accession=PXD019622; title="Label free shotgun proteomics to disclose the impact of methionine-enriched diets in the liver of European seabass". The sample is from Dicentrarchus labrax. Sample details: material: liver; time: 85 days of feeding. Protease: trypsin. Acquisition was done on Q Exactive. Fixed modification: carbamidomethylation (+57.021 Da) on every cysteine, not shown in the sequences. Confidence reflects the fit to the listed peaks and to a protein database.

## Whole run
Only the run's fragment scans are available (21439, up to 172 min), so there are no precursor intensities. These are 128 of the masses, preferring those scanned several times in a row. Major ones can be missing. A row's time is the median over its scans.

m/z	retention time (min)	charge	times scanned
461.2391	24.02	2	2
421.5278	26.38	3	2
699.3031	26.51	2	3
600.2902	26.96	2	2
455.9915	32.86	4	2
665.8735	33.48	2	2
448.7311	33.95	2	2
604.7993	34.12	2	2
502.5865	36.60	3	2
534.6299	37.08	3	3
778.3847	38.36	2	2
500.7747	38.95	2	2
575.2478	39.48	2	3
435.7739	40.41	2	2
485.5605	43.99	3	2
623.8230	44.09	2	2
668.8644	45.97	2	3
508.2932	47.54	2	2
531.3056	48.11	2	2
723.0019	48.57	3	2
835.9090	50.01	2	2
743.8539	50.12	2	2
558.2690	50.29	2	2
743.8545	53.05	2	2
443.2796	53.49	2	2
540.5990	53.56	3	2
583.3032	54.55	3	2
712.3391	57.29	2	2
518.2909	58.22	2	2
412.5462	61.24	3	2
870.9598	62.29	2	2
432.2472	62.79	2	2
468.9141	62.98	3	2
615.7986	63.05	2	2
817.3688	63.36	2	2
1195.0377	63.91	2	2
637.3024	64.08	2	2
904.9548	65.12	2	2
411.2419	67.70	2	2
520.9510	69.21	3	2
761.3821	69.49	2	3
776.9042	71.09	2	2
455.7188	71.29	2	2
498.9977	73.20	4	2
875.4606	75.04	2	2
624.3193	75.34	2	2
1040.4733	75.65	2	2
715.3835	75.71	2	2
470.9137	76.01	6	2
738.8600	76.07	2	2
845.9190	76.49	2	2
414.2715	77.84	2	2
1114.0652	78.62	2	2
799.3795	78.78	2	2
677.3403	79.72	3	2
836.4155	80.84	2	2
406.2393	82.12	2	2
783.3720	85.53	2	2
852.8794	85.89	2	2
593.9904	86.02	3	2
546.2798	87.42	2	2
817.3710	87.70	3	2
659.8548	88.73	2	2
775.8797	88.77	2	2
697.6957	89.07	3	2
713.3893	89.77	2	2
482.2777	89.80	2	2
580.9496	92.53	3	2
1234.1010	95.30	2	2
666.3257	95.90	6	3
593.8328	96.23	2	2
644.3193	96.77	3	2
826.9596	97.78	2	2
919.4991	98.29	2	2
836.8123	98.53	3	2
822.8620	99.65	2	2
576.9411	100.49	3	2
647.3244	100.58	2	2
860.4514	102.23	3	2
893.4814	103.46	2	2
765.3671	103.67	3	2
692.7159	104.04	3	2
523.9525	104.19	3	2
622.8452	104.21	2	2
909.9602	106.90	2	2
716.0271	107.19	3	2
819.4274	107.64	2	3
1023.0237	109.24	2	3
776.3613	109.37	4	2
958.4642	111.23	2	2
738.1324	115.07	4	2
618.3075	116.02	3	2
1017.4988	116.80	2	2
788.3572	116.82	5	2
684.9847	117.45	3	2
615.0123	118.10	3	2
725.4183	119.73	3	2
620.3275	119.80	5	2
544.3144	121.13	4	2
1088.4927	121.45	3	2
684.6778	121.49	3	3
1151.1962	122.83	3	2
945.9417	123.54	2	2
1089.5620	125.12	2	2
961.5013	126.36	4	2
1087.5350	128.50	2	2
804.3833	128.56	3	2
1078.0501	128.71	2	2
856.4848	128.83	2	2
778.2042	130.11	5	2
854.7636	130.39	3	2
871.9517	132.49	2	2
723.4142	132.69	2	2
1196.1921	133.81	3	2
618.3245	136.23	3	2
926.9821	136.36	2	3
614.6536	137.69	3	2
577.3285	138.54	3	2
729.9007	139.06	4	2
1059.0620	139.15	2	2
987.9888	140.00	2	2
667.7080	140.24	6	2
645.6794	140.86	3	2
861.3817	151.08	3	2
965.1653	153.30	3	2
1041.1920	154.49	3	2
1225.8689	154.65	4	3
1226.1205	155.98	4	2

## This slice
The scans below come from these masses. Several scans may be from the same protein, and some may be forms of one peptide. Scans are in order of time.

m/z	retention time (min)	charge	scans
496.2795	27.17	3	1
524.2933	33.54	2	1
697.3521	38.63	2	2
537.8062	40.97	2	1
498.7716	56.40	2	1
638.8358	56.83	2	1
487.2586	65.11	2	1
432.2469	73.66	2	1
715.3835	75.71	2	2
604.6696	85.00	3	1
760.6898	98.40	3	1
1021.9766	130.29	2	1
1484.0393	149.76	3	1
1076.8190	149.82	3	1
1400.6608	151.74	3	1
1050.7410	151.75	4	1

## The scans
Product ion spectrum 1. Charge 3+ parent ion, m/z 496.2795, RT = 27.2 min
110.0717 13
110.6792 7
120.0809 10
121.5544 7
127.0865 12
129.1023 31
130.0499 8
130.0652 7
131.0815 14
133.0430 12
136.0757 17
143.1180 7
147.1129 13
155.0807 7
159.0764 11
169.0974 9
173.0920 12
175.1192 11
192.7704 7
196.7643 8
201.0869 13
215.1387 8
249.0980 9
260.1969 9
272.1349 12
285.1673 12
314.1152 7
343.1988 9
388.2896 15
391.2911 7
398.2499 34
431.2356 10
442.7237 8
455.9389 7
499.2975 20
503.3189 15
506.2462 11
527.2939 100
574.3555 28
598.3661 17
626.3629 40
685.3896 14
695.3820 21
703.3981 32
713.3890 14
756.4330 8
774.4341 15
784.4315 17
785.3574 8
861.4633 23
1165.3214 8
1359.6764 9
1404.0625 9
Matched peaks:
129.1023,y1-H2O
131.0815,internal-SA-CO
147.1129,y1
159.0764,internal-SA
173.0920,internal-AE-CO
201.0869,internal-AE
260.1969,y2
285.1673,b2
343.1988,y6-H2O 2+
388.2896,y3
398.2499,b3
431.2356,y8 2+
499.2975,a4
503.3189,y4
527.2939,b4
574.3555,y5
598.3661,a5
626.3629,b5
685.3896,y6-H2O
695.3820,b6-H2O
703.3981,y6
713.3890,b6
756.4330,a7
774.4341,y7
784.4315,b7
861.4633,y8
Call: RQLEVSAEADKLK [0.99]

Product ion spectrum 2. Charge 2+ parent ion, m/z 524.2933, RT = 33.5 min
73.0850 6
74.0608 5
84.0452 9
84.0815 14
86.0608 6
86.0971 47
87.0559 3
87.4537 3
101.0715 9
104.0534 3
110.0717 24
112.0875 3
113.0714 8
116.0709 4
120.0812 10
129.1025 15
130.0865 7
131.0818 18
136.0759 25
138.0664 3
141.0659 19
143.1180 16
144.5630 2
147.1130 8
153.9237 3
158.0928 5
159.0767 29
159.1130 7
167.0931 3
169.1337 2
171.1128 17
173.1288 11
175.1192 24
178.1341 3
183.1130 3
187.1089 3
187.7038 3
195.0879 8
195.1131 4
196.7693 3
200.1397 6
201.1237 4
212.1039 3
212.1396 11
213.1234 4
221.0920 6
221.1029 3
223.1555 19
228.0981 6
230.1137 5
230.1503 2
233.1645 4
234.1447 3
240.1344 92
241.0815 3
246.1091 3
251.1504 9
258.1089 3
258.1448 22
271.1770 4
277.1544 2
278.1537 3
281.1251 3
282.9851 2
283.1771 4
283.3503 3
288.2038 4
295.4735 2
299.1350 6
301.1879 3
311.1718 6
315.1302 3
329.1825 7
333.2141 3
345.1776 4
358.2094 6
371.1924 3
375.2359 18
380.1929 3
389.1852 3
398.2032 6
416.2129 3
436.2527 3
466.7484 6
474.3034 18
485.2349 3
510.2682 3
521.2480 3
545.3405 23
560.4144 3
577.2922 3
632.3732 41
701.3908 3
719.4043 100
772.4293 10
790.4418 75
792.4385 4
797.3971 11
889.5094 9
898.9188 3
Matched peaks:
74.0608,imm. T
86.0971,imm. L/I
112.0875,imm. R-NH3
131.0818,a2
141.0659,b2-H2O
143.1180,internal-VA-CO
158.0928,y1-NH3
159.0767,b2
159.1130,internal-VS-CO
171.1128,internal-VA
173.1288,internal-TV-CO
175.1192,y1
183.1130,internal-TV-H2O
187.1089,internal-VS
201.1237,internal-TV
228.0981,internal-ASS-H2O
230.1503,a3
240.1344,b3-H2O
246.1091,internal-ASS
258.1448,b3
271.1770,y2-NH3
288.2038,y2
301.1879,a4
311.1718,b4-H2O
329.1825,b4
345.1776,internal-VASS
358.2094,y3-NH3
375.2359,y3
398.2032,b5-H2O
416.2129,b5
436.2527,y9-H2O 2+
474.3034,y4
485.2349,b6-H2O
545.3405,y5
632.3732,y6
701.3908,y7-H2O
719.4043,y7
772.4293,y8-H2O
790.4418,y8
889.5094,y9
Call: GTVASSAVSIR [0.99]

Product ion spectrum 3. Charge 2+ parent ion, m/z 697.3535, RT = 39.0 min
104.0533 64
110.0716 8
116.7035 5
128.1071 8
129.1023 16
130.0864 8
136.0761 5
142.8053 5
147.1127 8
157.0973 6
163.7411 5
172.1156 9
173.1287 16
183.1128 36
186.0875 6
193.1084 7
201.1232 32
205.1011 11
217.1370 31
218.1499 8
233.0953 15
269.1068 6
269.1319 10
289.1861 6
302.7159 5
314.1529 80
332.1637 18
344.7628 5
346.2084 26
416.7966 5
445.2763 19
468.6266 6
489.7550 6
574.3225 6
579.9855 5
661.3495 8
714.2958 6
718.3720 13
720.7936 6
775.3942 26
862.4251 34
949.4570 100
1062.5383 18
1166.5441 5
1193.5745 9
Matched peaks:
104.0533,imm. M
129.1023,y1-H2O
130.0864,y1-NH3
147.1127,y1
157.0973,internal-VG
173.1287,a2
183.1128,b2-H2O
201.1232,b2
205.1011,internal-TM-CO
218.1499,y2
233.0953,internal-TM
289.1861,y3
314.1529,b3-H2O
332.1637,b3
346.2084,y4
445.2763,y5
574.3225,y6
661.3495,y7
718.3720,y8
775.3942,y9
862.4251,y10
949.4570,y11
1062.5383,y12
1193.5745,y13
Call: VTMISSGGSEVGAAK [0.99]

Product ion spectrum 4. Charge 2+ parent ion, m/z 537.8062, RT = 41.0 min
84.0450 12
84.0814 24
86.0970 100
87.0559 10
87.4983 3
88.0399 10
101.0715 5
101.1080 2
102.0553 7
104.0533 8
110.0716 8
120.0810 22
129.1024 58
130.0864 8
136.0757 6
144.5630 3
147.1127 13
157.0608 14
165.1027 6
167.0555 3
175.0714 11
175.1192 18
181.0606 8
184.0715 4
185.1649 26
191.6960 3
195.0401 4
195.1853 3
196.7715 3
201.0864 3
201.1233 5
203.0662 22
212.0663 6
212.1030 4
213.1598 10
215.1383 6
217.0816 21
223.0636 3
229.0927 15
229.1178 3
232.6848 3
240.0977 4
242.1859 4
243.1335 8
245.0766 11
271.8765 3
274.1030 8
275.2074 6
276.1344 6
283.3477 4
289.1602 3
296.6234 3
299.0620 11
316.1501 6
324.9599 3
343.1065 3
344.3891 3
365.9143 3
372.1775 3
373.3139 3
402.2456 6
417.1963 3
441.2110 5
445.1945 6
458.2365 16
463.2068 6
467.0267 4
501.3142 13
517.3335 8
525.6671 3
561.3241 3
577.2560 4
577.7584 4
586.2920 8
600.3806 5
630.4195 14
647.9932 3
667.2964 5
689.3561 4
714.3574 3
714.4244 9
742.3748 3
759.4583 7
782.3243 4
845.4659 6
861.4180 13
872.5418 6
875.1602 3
Matched peaks:
84.0450,imm. E-H2O
84.0814,imm. K-NH3
86.0970,imm. L/I
88.0399,imm. D
101.1080,imm. K
102.0553,imm. E
129.1024,y1-H2O
130.0864,y1-NH3
147.1127,y1
175.0714,a2
203.0662,b2
275.2074,y2
316.1501,b3
372.1775,internal-ELE
417.1963,a4
445.1945,b4
517.3335,y4
630.4195,y5
759.4583,y6
872.5418,y7
Call: SDLELELKK [0.99]

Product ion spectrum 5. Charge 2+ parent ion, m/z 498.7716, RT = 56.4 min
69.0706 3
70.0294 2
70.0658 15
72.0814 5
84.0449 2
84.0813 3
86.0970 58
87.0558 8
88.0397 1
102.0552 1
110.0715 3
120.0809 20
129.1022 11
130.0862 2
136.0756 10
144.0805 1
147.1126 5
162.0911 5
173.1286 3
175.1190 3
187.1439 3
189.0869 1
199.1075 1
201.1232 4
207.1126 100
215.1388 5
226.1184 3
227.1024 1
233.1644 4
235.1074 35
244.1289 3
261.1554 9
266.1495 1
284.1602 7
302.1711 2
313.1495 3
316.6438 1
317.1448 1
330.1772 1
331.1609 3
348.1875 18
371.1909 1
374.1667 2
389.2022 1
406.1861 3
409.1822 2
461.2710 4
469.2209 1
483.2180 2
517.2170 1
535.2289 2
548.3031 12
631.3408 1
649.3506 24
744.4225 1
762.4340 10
Matched peaks:
84.0813,imm. K-NH3
86.0970,imm. L/I
87.0558,imm. N
120.0809,imm. F
129.1022,y1-H2O
130.0862,y1-NH3
147.1126,y1
173.1286,internal-SI-CO
187.1439,internal-IT-CO
189.0869,internal-TS
201.1232,internal-SI
207.1126,a2
215.1388,internal-IT
235.1074,b2
244.1289,y2-NH3
261.1554,y2
284.1602,internal-ITS-H2O
302.1711,internal-ITS
330.1772,b3-H2O
331.1609,y3-NH3
348.1875,b3
389.2022,internal-TSIS
461.2710,y4
548.3031,y5
631.3408,b6-H2O
649.3506,b6
744.4225,y7-H2O
762.4340,y7
Call: SFITSISNK [0.99]

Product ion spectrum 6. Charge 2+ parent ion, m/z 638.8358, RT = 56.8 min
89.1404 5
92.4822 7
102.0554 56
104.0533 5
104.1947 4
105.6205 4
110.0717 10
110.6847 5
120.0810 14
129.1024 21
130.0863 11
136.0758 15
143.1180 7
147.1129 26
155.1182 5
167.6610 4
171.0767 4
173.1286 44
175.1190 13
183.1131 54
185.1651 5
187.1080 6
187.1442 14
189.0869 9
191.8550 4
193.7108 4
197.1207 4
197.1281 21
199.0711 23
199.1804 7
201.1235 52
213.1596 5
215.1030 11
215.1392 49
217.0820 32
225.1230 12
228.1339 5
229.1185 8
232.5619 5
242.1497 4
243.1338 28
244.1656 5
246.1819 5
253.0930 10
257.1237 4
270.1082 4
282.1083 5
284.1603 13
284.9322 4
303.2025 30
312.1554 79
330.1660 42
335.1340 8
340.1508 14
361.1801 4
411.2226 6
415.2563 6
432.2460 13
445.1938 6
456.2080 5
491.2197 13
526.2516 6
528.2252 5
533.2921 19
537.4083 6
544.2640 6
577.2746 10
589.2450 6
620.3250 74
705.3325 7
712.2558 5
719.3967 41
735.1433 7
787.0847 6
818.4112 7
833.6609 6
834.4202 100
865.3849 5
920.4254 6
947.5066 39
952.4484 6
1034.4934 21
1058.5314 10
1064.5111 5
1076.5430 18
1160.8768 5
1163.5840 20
Matched peaks:
102.0554,imm. E
129.1024,y1-H2O
130.0863,y1-NH3
147.1129,y1
171.0767,internal-ST-H2O
173.1286,a2
183.1131,b2-H2O
187.1080,internal-VS
189.0869,internal-ST
199.0711,internal-SE-H2O
201.1235,b2
215.1030,internal-DV
215.1392,internal-EI-CO
217.0820,internal-SE
225.1230,internal-EI-H2O
229.1185,internal-ID
243.1338,internal-EI
246.1819,y2
303.2025,y3
312.1554,b3-H2O
330.1660,b3
432.2460,y4
445.1938,internal-SEID
533.2921,y5
620.3250,y6
719.3967,y7
834.4202,y8
947.5066,y9
1058.5314,y10-H2O
1076.5430,y10
1163.5840,y11
Call: LSEIDVSTEGVK [0.99]

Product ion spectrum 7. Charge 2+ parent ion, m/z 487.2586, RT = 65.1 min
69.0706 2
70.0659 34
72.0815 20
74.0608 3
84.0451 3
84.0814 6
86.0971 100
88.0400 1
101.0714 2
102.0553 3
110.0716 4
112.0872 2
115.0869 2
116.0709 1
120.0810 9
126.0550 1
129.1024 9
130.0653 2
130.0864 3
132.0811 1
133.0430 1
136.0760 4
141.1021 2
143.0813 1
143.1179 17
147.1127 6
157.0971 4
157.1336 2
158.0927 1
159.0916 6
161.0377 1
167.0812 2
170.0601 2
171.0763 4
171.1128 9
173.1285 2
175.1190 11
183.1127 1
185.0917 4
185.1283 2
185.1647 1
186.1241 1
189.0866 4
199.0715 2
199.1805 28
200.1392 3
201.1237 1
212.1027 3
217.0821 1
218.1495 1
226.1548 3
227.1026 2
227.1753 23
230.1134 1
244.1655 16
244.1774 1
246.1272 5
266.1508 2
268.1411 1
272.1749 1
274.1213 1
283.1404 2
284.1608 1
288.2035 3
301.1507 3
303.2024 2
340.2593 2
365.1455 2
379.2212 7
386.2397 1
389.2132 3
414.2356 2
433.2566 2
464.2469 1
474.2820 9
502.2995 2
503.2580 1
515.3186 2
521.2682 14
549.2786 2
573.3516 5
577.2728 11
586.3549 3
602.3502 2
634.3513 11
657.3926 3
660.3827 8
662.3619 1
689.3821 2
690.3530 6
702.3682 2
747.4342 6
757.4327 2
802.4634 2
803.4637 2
Matched peaks:
70.0659,imm. P
72.0815,imm. V
84.0451,imm. E-H2O
86.0971,imm. L/I
102.0553,a1
112.0872,imm. R-NH3
157.0971,internal-SP-CO
158.0927,y1-NH3
159.0916,imm. W
167.0812,internal-SP-H2O
175.1190,y1
185.0917,internal-SP
189.0866,a2
199.0715,b2-H2O
217.0821,b2
266.1508,internal-PSV-H2O
284.1608,internal-PSV
288.2035,y2
379.2212,y6 2+
474.2820,y3
573.3516,y4
660.3827,y5
757.4327,y6
Call: ESPSVWLR [0.99]

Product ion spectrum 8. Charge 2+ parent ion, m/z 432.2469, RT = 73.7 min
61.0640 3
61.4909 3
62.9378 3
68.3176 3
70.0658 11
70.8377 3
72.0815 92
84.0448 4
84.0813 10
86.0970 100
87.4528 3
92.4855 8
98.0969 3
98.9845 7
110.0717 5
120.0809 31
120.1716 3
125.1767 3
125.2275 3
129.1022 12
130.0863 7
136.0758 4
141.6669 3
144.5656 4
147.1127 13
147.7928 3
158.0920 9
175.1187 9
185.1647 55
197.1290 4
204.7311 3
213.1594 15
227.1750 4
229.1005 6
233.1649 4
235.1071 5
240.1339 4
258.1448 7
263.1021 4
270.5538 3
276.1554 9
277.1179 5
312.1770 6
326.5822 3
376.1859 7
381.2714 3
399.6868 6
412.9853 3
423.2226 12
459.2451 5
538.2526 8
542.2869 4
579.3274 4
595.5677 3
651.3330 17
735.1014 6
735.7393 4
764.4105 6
Matched peaks:
72.0815,imm. V
84.0448,imm. E-H2O
84.0813,imm. K-NH3
86.0970,imm. L/I
120.0809,imm. F
129.1022,y1-H2O
130.0863,y1-NH3
147.1127,y1
185.1647,a2
213.1594,b2
227.1750,internal-LL
235.1071,internal-DF-CO
258.1448,y2-H2O
263.1021,internal-DF
276.1554,y2
277.1179,internal-FE
376.1859,internal-LDF
423.2226,y3
538.2526,y4
651.3330,y5
764.4105,y6
Call: VLLDFEK [0.99]

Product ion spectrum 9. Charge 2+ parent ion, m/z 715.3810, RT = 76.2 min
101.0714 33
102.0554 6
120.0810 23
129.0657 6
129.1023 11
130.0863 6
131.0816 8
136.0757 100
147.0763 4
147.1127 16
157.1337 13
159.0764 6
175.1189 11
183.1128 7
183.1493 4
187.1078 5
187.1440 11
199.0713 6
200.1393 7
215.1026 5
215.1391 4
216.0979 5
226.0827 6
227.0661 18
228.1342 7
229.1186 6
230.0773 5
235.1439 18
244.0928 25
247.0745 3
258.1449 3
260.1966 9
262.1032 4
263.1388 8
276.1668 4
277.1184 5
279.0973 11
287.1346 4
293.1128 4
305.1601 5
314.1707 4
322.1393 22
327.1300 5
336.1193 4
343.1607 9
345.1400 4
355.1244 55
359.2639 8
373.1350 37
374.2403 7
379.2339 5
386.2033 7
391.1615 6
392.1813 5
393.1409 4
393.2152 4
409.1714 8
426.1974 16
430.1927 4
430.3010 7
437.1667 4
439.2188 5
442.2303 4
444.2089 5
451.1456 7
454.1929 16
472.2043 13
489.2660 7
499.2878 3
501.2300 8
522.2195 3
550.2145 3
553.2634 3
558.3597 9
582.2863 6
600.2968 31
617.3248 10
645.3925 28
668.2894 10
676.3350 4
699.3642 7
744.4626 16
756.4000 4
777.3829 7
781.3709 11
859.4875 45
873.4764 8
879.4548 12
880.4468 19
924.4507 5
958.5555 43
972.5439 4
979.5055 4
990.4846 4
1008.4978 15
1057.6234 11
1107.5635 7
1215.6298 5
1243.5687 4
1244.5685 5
Matched peaks:
101.0714,imm. Q
102.0554,a1
129.1023,y1-H2O
130.0863,y1-NH3
147.1127,y1
216.0979,internal-SGA
227.0661,b2-H2O
260.1966,y2
287.1346,internal-SGAA
314.1707,internal-VVD
343.1607,internal-DQV
345.1400,a3
355.1244,b3-H2O
359.2639,y3
373.1350,b3
430.3010,y4
442.2303,internal-DQVV
444.2089,a4
454.1929,b4-H2O
472.2043,b4
553.2634,b5-H2O
558.3597,y6
645.3925,y7
668.2894,b6-H2O
744.4626,y8
859.4875,y9
958.5555,y10
1057.6234,y11
Call: EDQVVDVSGAAVLK [0.99]

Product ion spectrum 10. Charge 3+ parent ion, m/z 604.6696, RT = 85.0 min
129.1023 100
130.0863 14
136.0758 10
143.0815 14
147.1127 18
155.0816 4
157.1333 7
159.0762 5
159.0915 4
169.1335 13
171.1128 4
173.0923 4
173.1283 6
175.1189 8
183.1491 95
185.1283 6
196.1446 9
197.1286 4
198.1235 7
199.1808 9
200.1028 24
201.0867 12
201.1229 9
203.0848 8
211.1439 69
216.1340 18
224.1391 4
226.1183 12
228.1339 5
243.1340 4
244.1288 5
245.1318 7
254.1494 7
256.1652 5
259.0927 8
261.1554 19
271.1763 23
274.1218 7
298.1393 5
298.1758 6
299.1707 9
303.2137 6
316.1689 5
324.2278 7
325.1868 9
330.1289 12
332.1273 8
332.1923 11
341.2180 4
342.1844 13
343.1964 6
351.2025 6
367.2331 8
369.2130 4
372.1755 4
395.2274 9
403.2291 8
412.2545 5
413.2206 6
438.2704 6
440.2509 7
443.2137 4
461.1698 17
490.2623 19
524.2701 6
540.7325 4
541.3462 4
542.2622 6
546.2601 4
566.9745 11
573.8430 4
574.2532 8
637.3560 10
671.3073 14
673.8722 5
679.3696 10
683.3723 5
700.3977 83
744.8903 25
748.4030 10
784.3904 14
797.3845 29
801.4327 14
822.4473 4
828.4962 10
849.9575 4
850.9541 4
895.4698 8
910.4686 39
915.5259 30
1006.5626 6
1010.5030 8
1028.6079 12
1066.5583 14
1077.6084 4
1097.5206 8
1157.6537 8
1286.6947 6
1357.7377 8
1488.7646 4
Matched peaks:
129.1023,y1-H2O
130.0863,y1-NH3
143.0815,internal-AA
147.1127,y1
159.0762,internal-SA
173.0923,internal-AE-CO
173.1283,internal-IS-CO
183.1491,a2
198.1235,internal-SK-H2O
201.0867,internal-AE
201.1229,internal-IS
203.0848,internal-MA
211.1439,b2
216.1340,internal-SK
243.1340,internal-EI
244.1288,y2-NH3
245.1318,internal-LM
259.0927,internal-EE
261.1554,y2
298.1758,internal-PLS
316.1689,internal-LMA
324.2278,b3
330.1289,internal-AEE
332.1273,internal-MAE
332.1923,y3
342.1844,internal-PLM
343.1964,internal-LSAA
369.2130,internal-PLSA
372.1755,internal-EEI
403.2291,y4
413.2206,internal-PLMA
440.2509,internal-PLSAA
443.2137,internal-AEEI
461.1698,internal-MAEE
490.2623,y5
542.2622,internal-PLMAE
566.9745,y16 3+
671.3073,internal-PLMAEE
679.3696,y13 2+
683.3723,y7-NH3
700.3977,y7
744.8903,y14 2+
784.3904,b7
801.4327,y15 2+
828.4962,y8
849.9575,y16 2+
915.5259,y9
1028.6079,y10
1157.6537,y11
1286.6947,y12
1357.7377,y13
1488.7646,y14
Call: LPLMAEEISKPLSAANK [0.99]

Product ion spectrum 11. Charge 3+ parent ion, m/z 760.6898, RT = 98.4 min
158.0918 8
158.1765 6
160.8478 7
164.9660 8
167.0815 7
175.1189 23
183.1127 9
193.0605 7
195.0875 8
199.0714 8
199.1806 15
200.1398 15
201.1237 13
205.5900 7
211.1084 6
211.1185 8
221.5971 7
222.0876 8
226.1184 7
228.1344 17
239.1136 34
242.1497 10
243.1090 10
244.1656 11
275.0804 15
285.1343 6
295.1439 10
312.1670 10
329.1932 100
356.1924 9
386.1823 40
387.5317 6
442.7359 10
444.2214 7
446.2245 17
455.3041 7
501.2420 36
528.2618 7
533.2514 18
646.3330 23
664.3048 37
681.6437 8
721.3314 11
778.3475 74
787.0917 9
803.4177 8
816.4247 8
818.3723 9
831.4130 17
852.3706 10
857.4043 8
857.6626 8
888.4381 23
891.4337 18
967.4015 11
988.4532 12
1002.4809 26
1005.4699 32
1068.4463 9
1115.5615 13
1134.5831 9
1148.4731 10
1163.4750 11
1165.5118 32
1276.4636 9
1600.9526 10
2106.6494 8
Matched peaks:
158.0918,y1-NH3
175.1189,y1
200.1398,internal-LN-CO
211.1185,a2
228.1344,internal-LN
239.1136,b2
243.1090,internal-NAG
275.0804,internal-CN
285.1343,internal-HF
295.1439,internal-FF
312.1670,y3-NH3
329.1932,y3
356.1924,internal-LNAG
386.1823,b3
444.2214,y4
446.2245,y8 2+
501.2420,y5
533.2514,b4
646.3330,b5
664.3048,y6
778.3475,y7
803.4177,a7
831.4130,b7
888.4381,b8
891.4337,y8
988.4532,y9-NH3
1002.4809,b9
1005.4699,y9
1115.5615,b10
1148.4731,y10-NH3
1165.5118,y10
Call: THFFLNAGNLCNLNYGDGPR [0.99]

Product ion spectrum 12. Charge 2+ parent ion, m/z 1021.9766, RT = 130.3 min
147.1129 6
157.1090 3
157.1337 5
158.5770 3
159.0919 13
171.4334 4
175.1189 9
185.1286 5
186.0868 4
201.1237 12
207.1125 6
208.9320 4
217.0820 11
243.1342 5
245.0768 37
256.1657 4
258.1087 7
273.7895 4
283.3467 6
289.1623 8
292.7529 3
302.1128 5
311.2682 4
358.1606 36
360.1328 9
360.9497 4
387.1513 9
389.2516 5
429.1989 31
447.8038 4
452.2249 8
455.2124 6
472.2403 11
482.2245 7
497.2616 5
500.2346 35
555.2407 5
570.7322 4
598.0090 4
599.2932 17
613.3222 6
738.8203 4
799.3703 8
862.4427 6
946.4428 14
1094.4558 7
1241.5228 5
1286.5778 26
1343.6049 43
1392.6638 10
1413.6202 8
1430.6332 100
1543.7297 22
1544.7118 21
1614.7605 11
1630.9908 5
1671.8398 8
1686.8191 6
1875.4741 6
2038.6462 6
Matched peaks:
157.1090,y1-H2O
157.1337,internal-LA-CO
175.1189,y1
185.1286,internal-LA
201.1237,internal-IS
217.0820,a2
243.1342,internal-EL
245.0768,b2
256.1657,internal-LAA
289.1623,y2
358.1606,b3
429.1989,b4
452.2249,y3
472.2403,a5
482.2245,b5-H2O
500.2346,b5
599.2932,y4
613.3222,b6
799.3703,y6
946.4428,y7
1286.5778,y10
1343.6049,y11
1413.6202,y12-NH3
1430.6332,y12
1543.7297,y13
1614.7605,y14
Call: DELAAISGPNEFAEFYNR [0.99]

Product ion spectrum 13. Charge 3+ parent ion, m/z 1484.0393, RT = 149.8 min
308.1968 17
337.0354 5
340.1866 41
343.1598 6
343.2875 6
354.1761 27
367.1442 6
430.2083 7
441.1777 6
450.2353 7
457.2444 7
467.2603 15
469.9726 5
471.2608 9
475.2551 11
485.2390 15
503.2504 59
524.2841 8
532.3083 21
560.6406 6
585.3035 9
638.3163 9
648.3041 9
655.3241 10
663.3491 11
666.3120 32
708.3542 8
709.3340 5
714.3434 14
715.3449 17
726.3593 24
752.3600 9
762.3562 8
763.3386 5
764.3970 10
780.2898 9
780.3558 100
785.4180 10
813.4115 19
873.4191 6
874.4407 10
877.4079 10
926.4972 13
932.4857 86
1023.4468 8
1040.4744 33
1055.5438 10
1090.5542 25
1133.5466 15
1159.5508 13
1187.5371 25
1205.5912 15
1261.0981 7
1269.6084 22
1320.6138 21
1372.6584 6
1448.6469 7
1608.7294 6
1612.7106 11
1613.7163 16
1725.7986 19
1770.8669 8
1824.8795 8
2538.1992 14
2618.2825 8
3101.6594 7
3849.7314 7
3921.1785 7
Matched peaks: nothing assigned
Call: unidentified

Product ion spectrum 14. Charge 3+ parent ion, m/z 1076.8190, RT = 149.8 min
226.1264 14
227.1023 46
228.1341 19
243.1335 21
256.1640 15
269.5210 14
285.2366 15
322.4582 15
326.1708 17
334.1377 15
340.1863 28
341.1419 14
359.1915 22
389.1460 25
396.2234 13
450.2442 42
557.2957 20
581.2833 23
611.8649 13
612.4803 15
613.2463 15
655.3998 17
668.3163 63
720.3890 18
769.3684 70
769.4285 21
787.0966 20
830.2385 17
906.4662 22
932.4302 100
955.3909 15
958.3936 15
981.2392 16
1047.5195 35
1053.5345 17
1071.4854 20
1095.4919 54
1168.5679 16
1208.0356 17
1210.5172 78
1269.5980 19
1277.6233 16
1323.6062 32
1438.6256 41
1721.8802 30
Matched peaks:
243.1335,internal-LE
256.1640,b3
334.1377,internal-AFD
389.1460,internal-DSW
450.2442,y3
557.2957,b6
581.2833,y4
668.3163,y5
769.3684,y6
932.4302,y7
1071.4854,b11
1095.4919,y8
1210.5172,y9
1323.6062,y10
1438.6256,y11
Call: AALETANDDLGLAFDSWDLDYYTSMFQR [0.90]

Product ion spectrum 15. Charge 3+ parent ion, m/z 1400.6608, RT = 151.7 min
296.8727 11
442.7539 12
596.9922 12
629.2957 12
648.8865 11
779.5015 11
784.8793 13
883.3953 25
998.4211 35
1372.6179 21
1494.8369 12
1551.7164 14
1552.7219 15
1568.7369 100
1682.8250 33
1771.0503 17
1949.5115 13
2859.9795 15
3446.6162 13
Matched peaks:
784.8793,y13 2+
883.3953,y7
998.4211,y8
1372.6179,y11
1551.7164,y13-NH3
1552.7219,y13-NH3 iso1
1568.7369,y13
Call: EALSTYGSDSQMTSLLDQMDVFVLPVFNIDGYDYTHK [0.60]

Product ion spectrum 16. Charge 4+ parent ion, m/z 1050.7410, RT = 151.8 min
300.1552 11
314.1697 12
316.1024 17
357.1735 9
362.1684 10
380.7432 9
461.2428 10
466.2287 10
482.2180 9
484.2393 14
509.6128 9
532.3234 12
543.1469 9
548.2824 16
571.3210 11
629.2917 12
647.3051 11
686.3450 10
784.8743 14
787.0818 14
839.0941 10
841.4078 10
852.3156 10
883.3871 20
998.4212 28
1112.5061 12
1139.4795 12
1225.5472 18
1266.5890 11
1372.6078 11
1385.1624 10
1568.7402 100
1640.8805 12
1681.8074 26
Matched peaks:
314.1697,b3
357.1735,internal-LDQ
362.1684,internal-DVF
484.2393,b5-H2O
548.2824,y4
571.3210,internal-PVFNI
647.3051,b6-H2O
686.3450,internal-PVFNID
784.8743,y13 2+
841.4078,y14 2+
883.3871,y7
998.4212,y8
1139.4795,b11
1225.5472,y10
1372.6078,y11
1568.7402,y13
1681.8074,y14
Call: EALSTYGSDSQMTSLLDQMDVFVLPVFNIDGYDYTHK [0.90]

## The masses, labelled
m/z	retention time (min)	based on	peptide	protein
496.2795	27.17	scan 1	RQLEVSAEADKLK	Plectin (A0A8C4ESC3)
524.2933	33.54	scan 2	GTVASSAVSIR	Ig-like domain-containing protein (A0A8C4ILH5)
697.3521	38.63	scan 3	VTMISSGGSEVGAAK	Flotillin (A0A8C4DMV7)
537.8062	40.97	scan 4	SDLELELKK	Plectin (A0A8C4ESC3)
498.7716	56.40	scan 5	SFITSISNK	dpydb
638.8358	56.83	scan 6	LSEIDVSTEGVK	efhd2
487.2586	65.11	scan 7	ESPSVWLR	pfas
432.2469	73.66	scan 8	VLLDFEK	sf3a3
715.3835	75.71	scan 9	EDQVVDVSGAAVLK	acylglycerol lipase (A0A8P4KHD5)
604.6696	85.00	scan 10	LPLMAEEISKPLSAANK	Flotillin (A0A8C4DMV7)
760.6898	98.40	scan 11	THFFLNAGNLCNLNYGDGPR	Sorting and assembly machinery component 50 homolog, like (A0A8C4H9X4)
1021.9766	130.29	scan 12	DELAAISGPNEFAEFYNR	sf3a3
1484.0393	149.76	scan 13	unknown	-
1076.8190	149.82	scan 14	AALETANDDLGLAFDSWDLDYYTSMFQR	pfas
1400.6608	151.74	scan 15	EALSTYGSDSQMTSLLDQMDVFVLPVFNIDGYDYTHK (uncertain)	Carboxypeptidase B1 (tissue) (A0A8C4EG06), if the peptide is right
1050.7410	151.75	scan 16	EALSTYGSDSQMTSLLDQMDVFVLPVFNIDGYDYTHK	Carboxypeptidase B1 (tissue) (A0A8C4EG06)

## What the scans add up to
- Scans 1 and 4: 2 peptides of Plectin (A0A8C4ESC3). These scans cover residues 2134-2142 and 2557-2569 of its 4704 residues.
- Scans 3 and 10: 2 peptides of Flotillin (A0A8C4DMV7). These scans cover residues 362-393 of its 459 residues.
- Scans 7 and 14: 2 peptides of Phosphoribosylformylglycinamidine synthase (pfas, A0A8C4HLA2). These scans cover residues 178-205 and 1193-1200 of its 1318 residues.
- Scans 8 and 12: 2 peptides of Splicing factor 3a, subunit 3 (sf3a3, A0A8P4KGS1). These scans cover residues 70-87 and 213-219 of its 501 residues.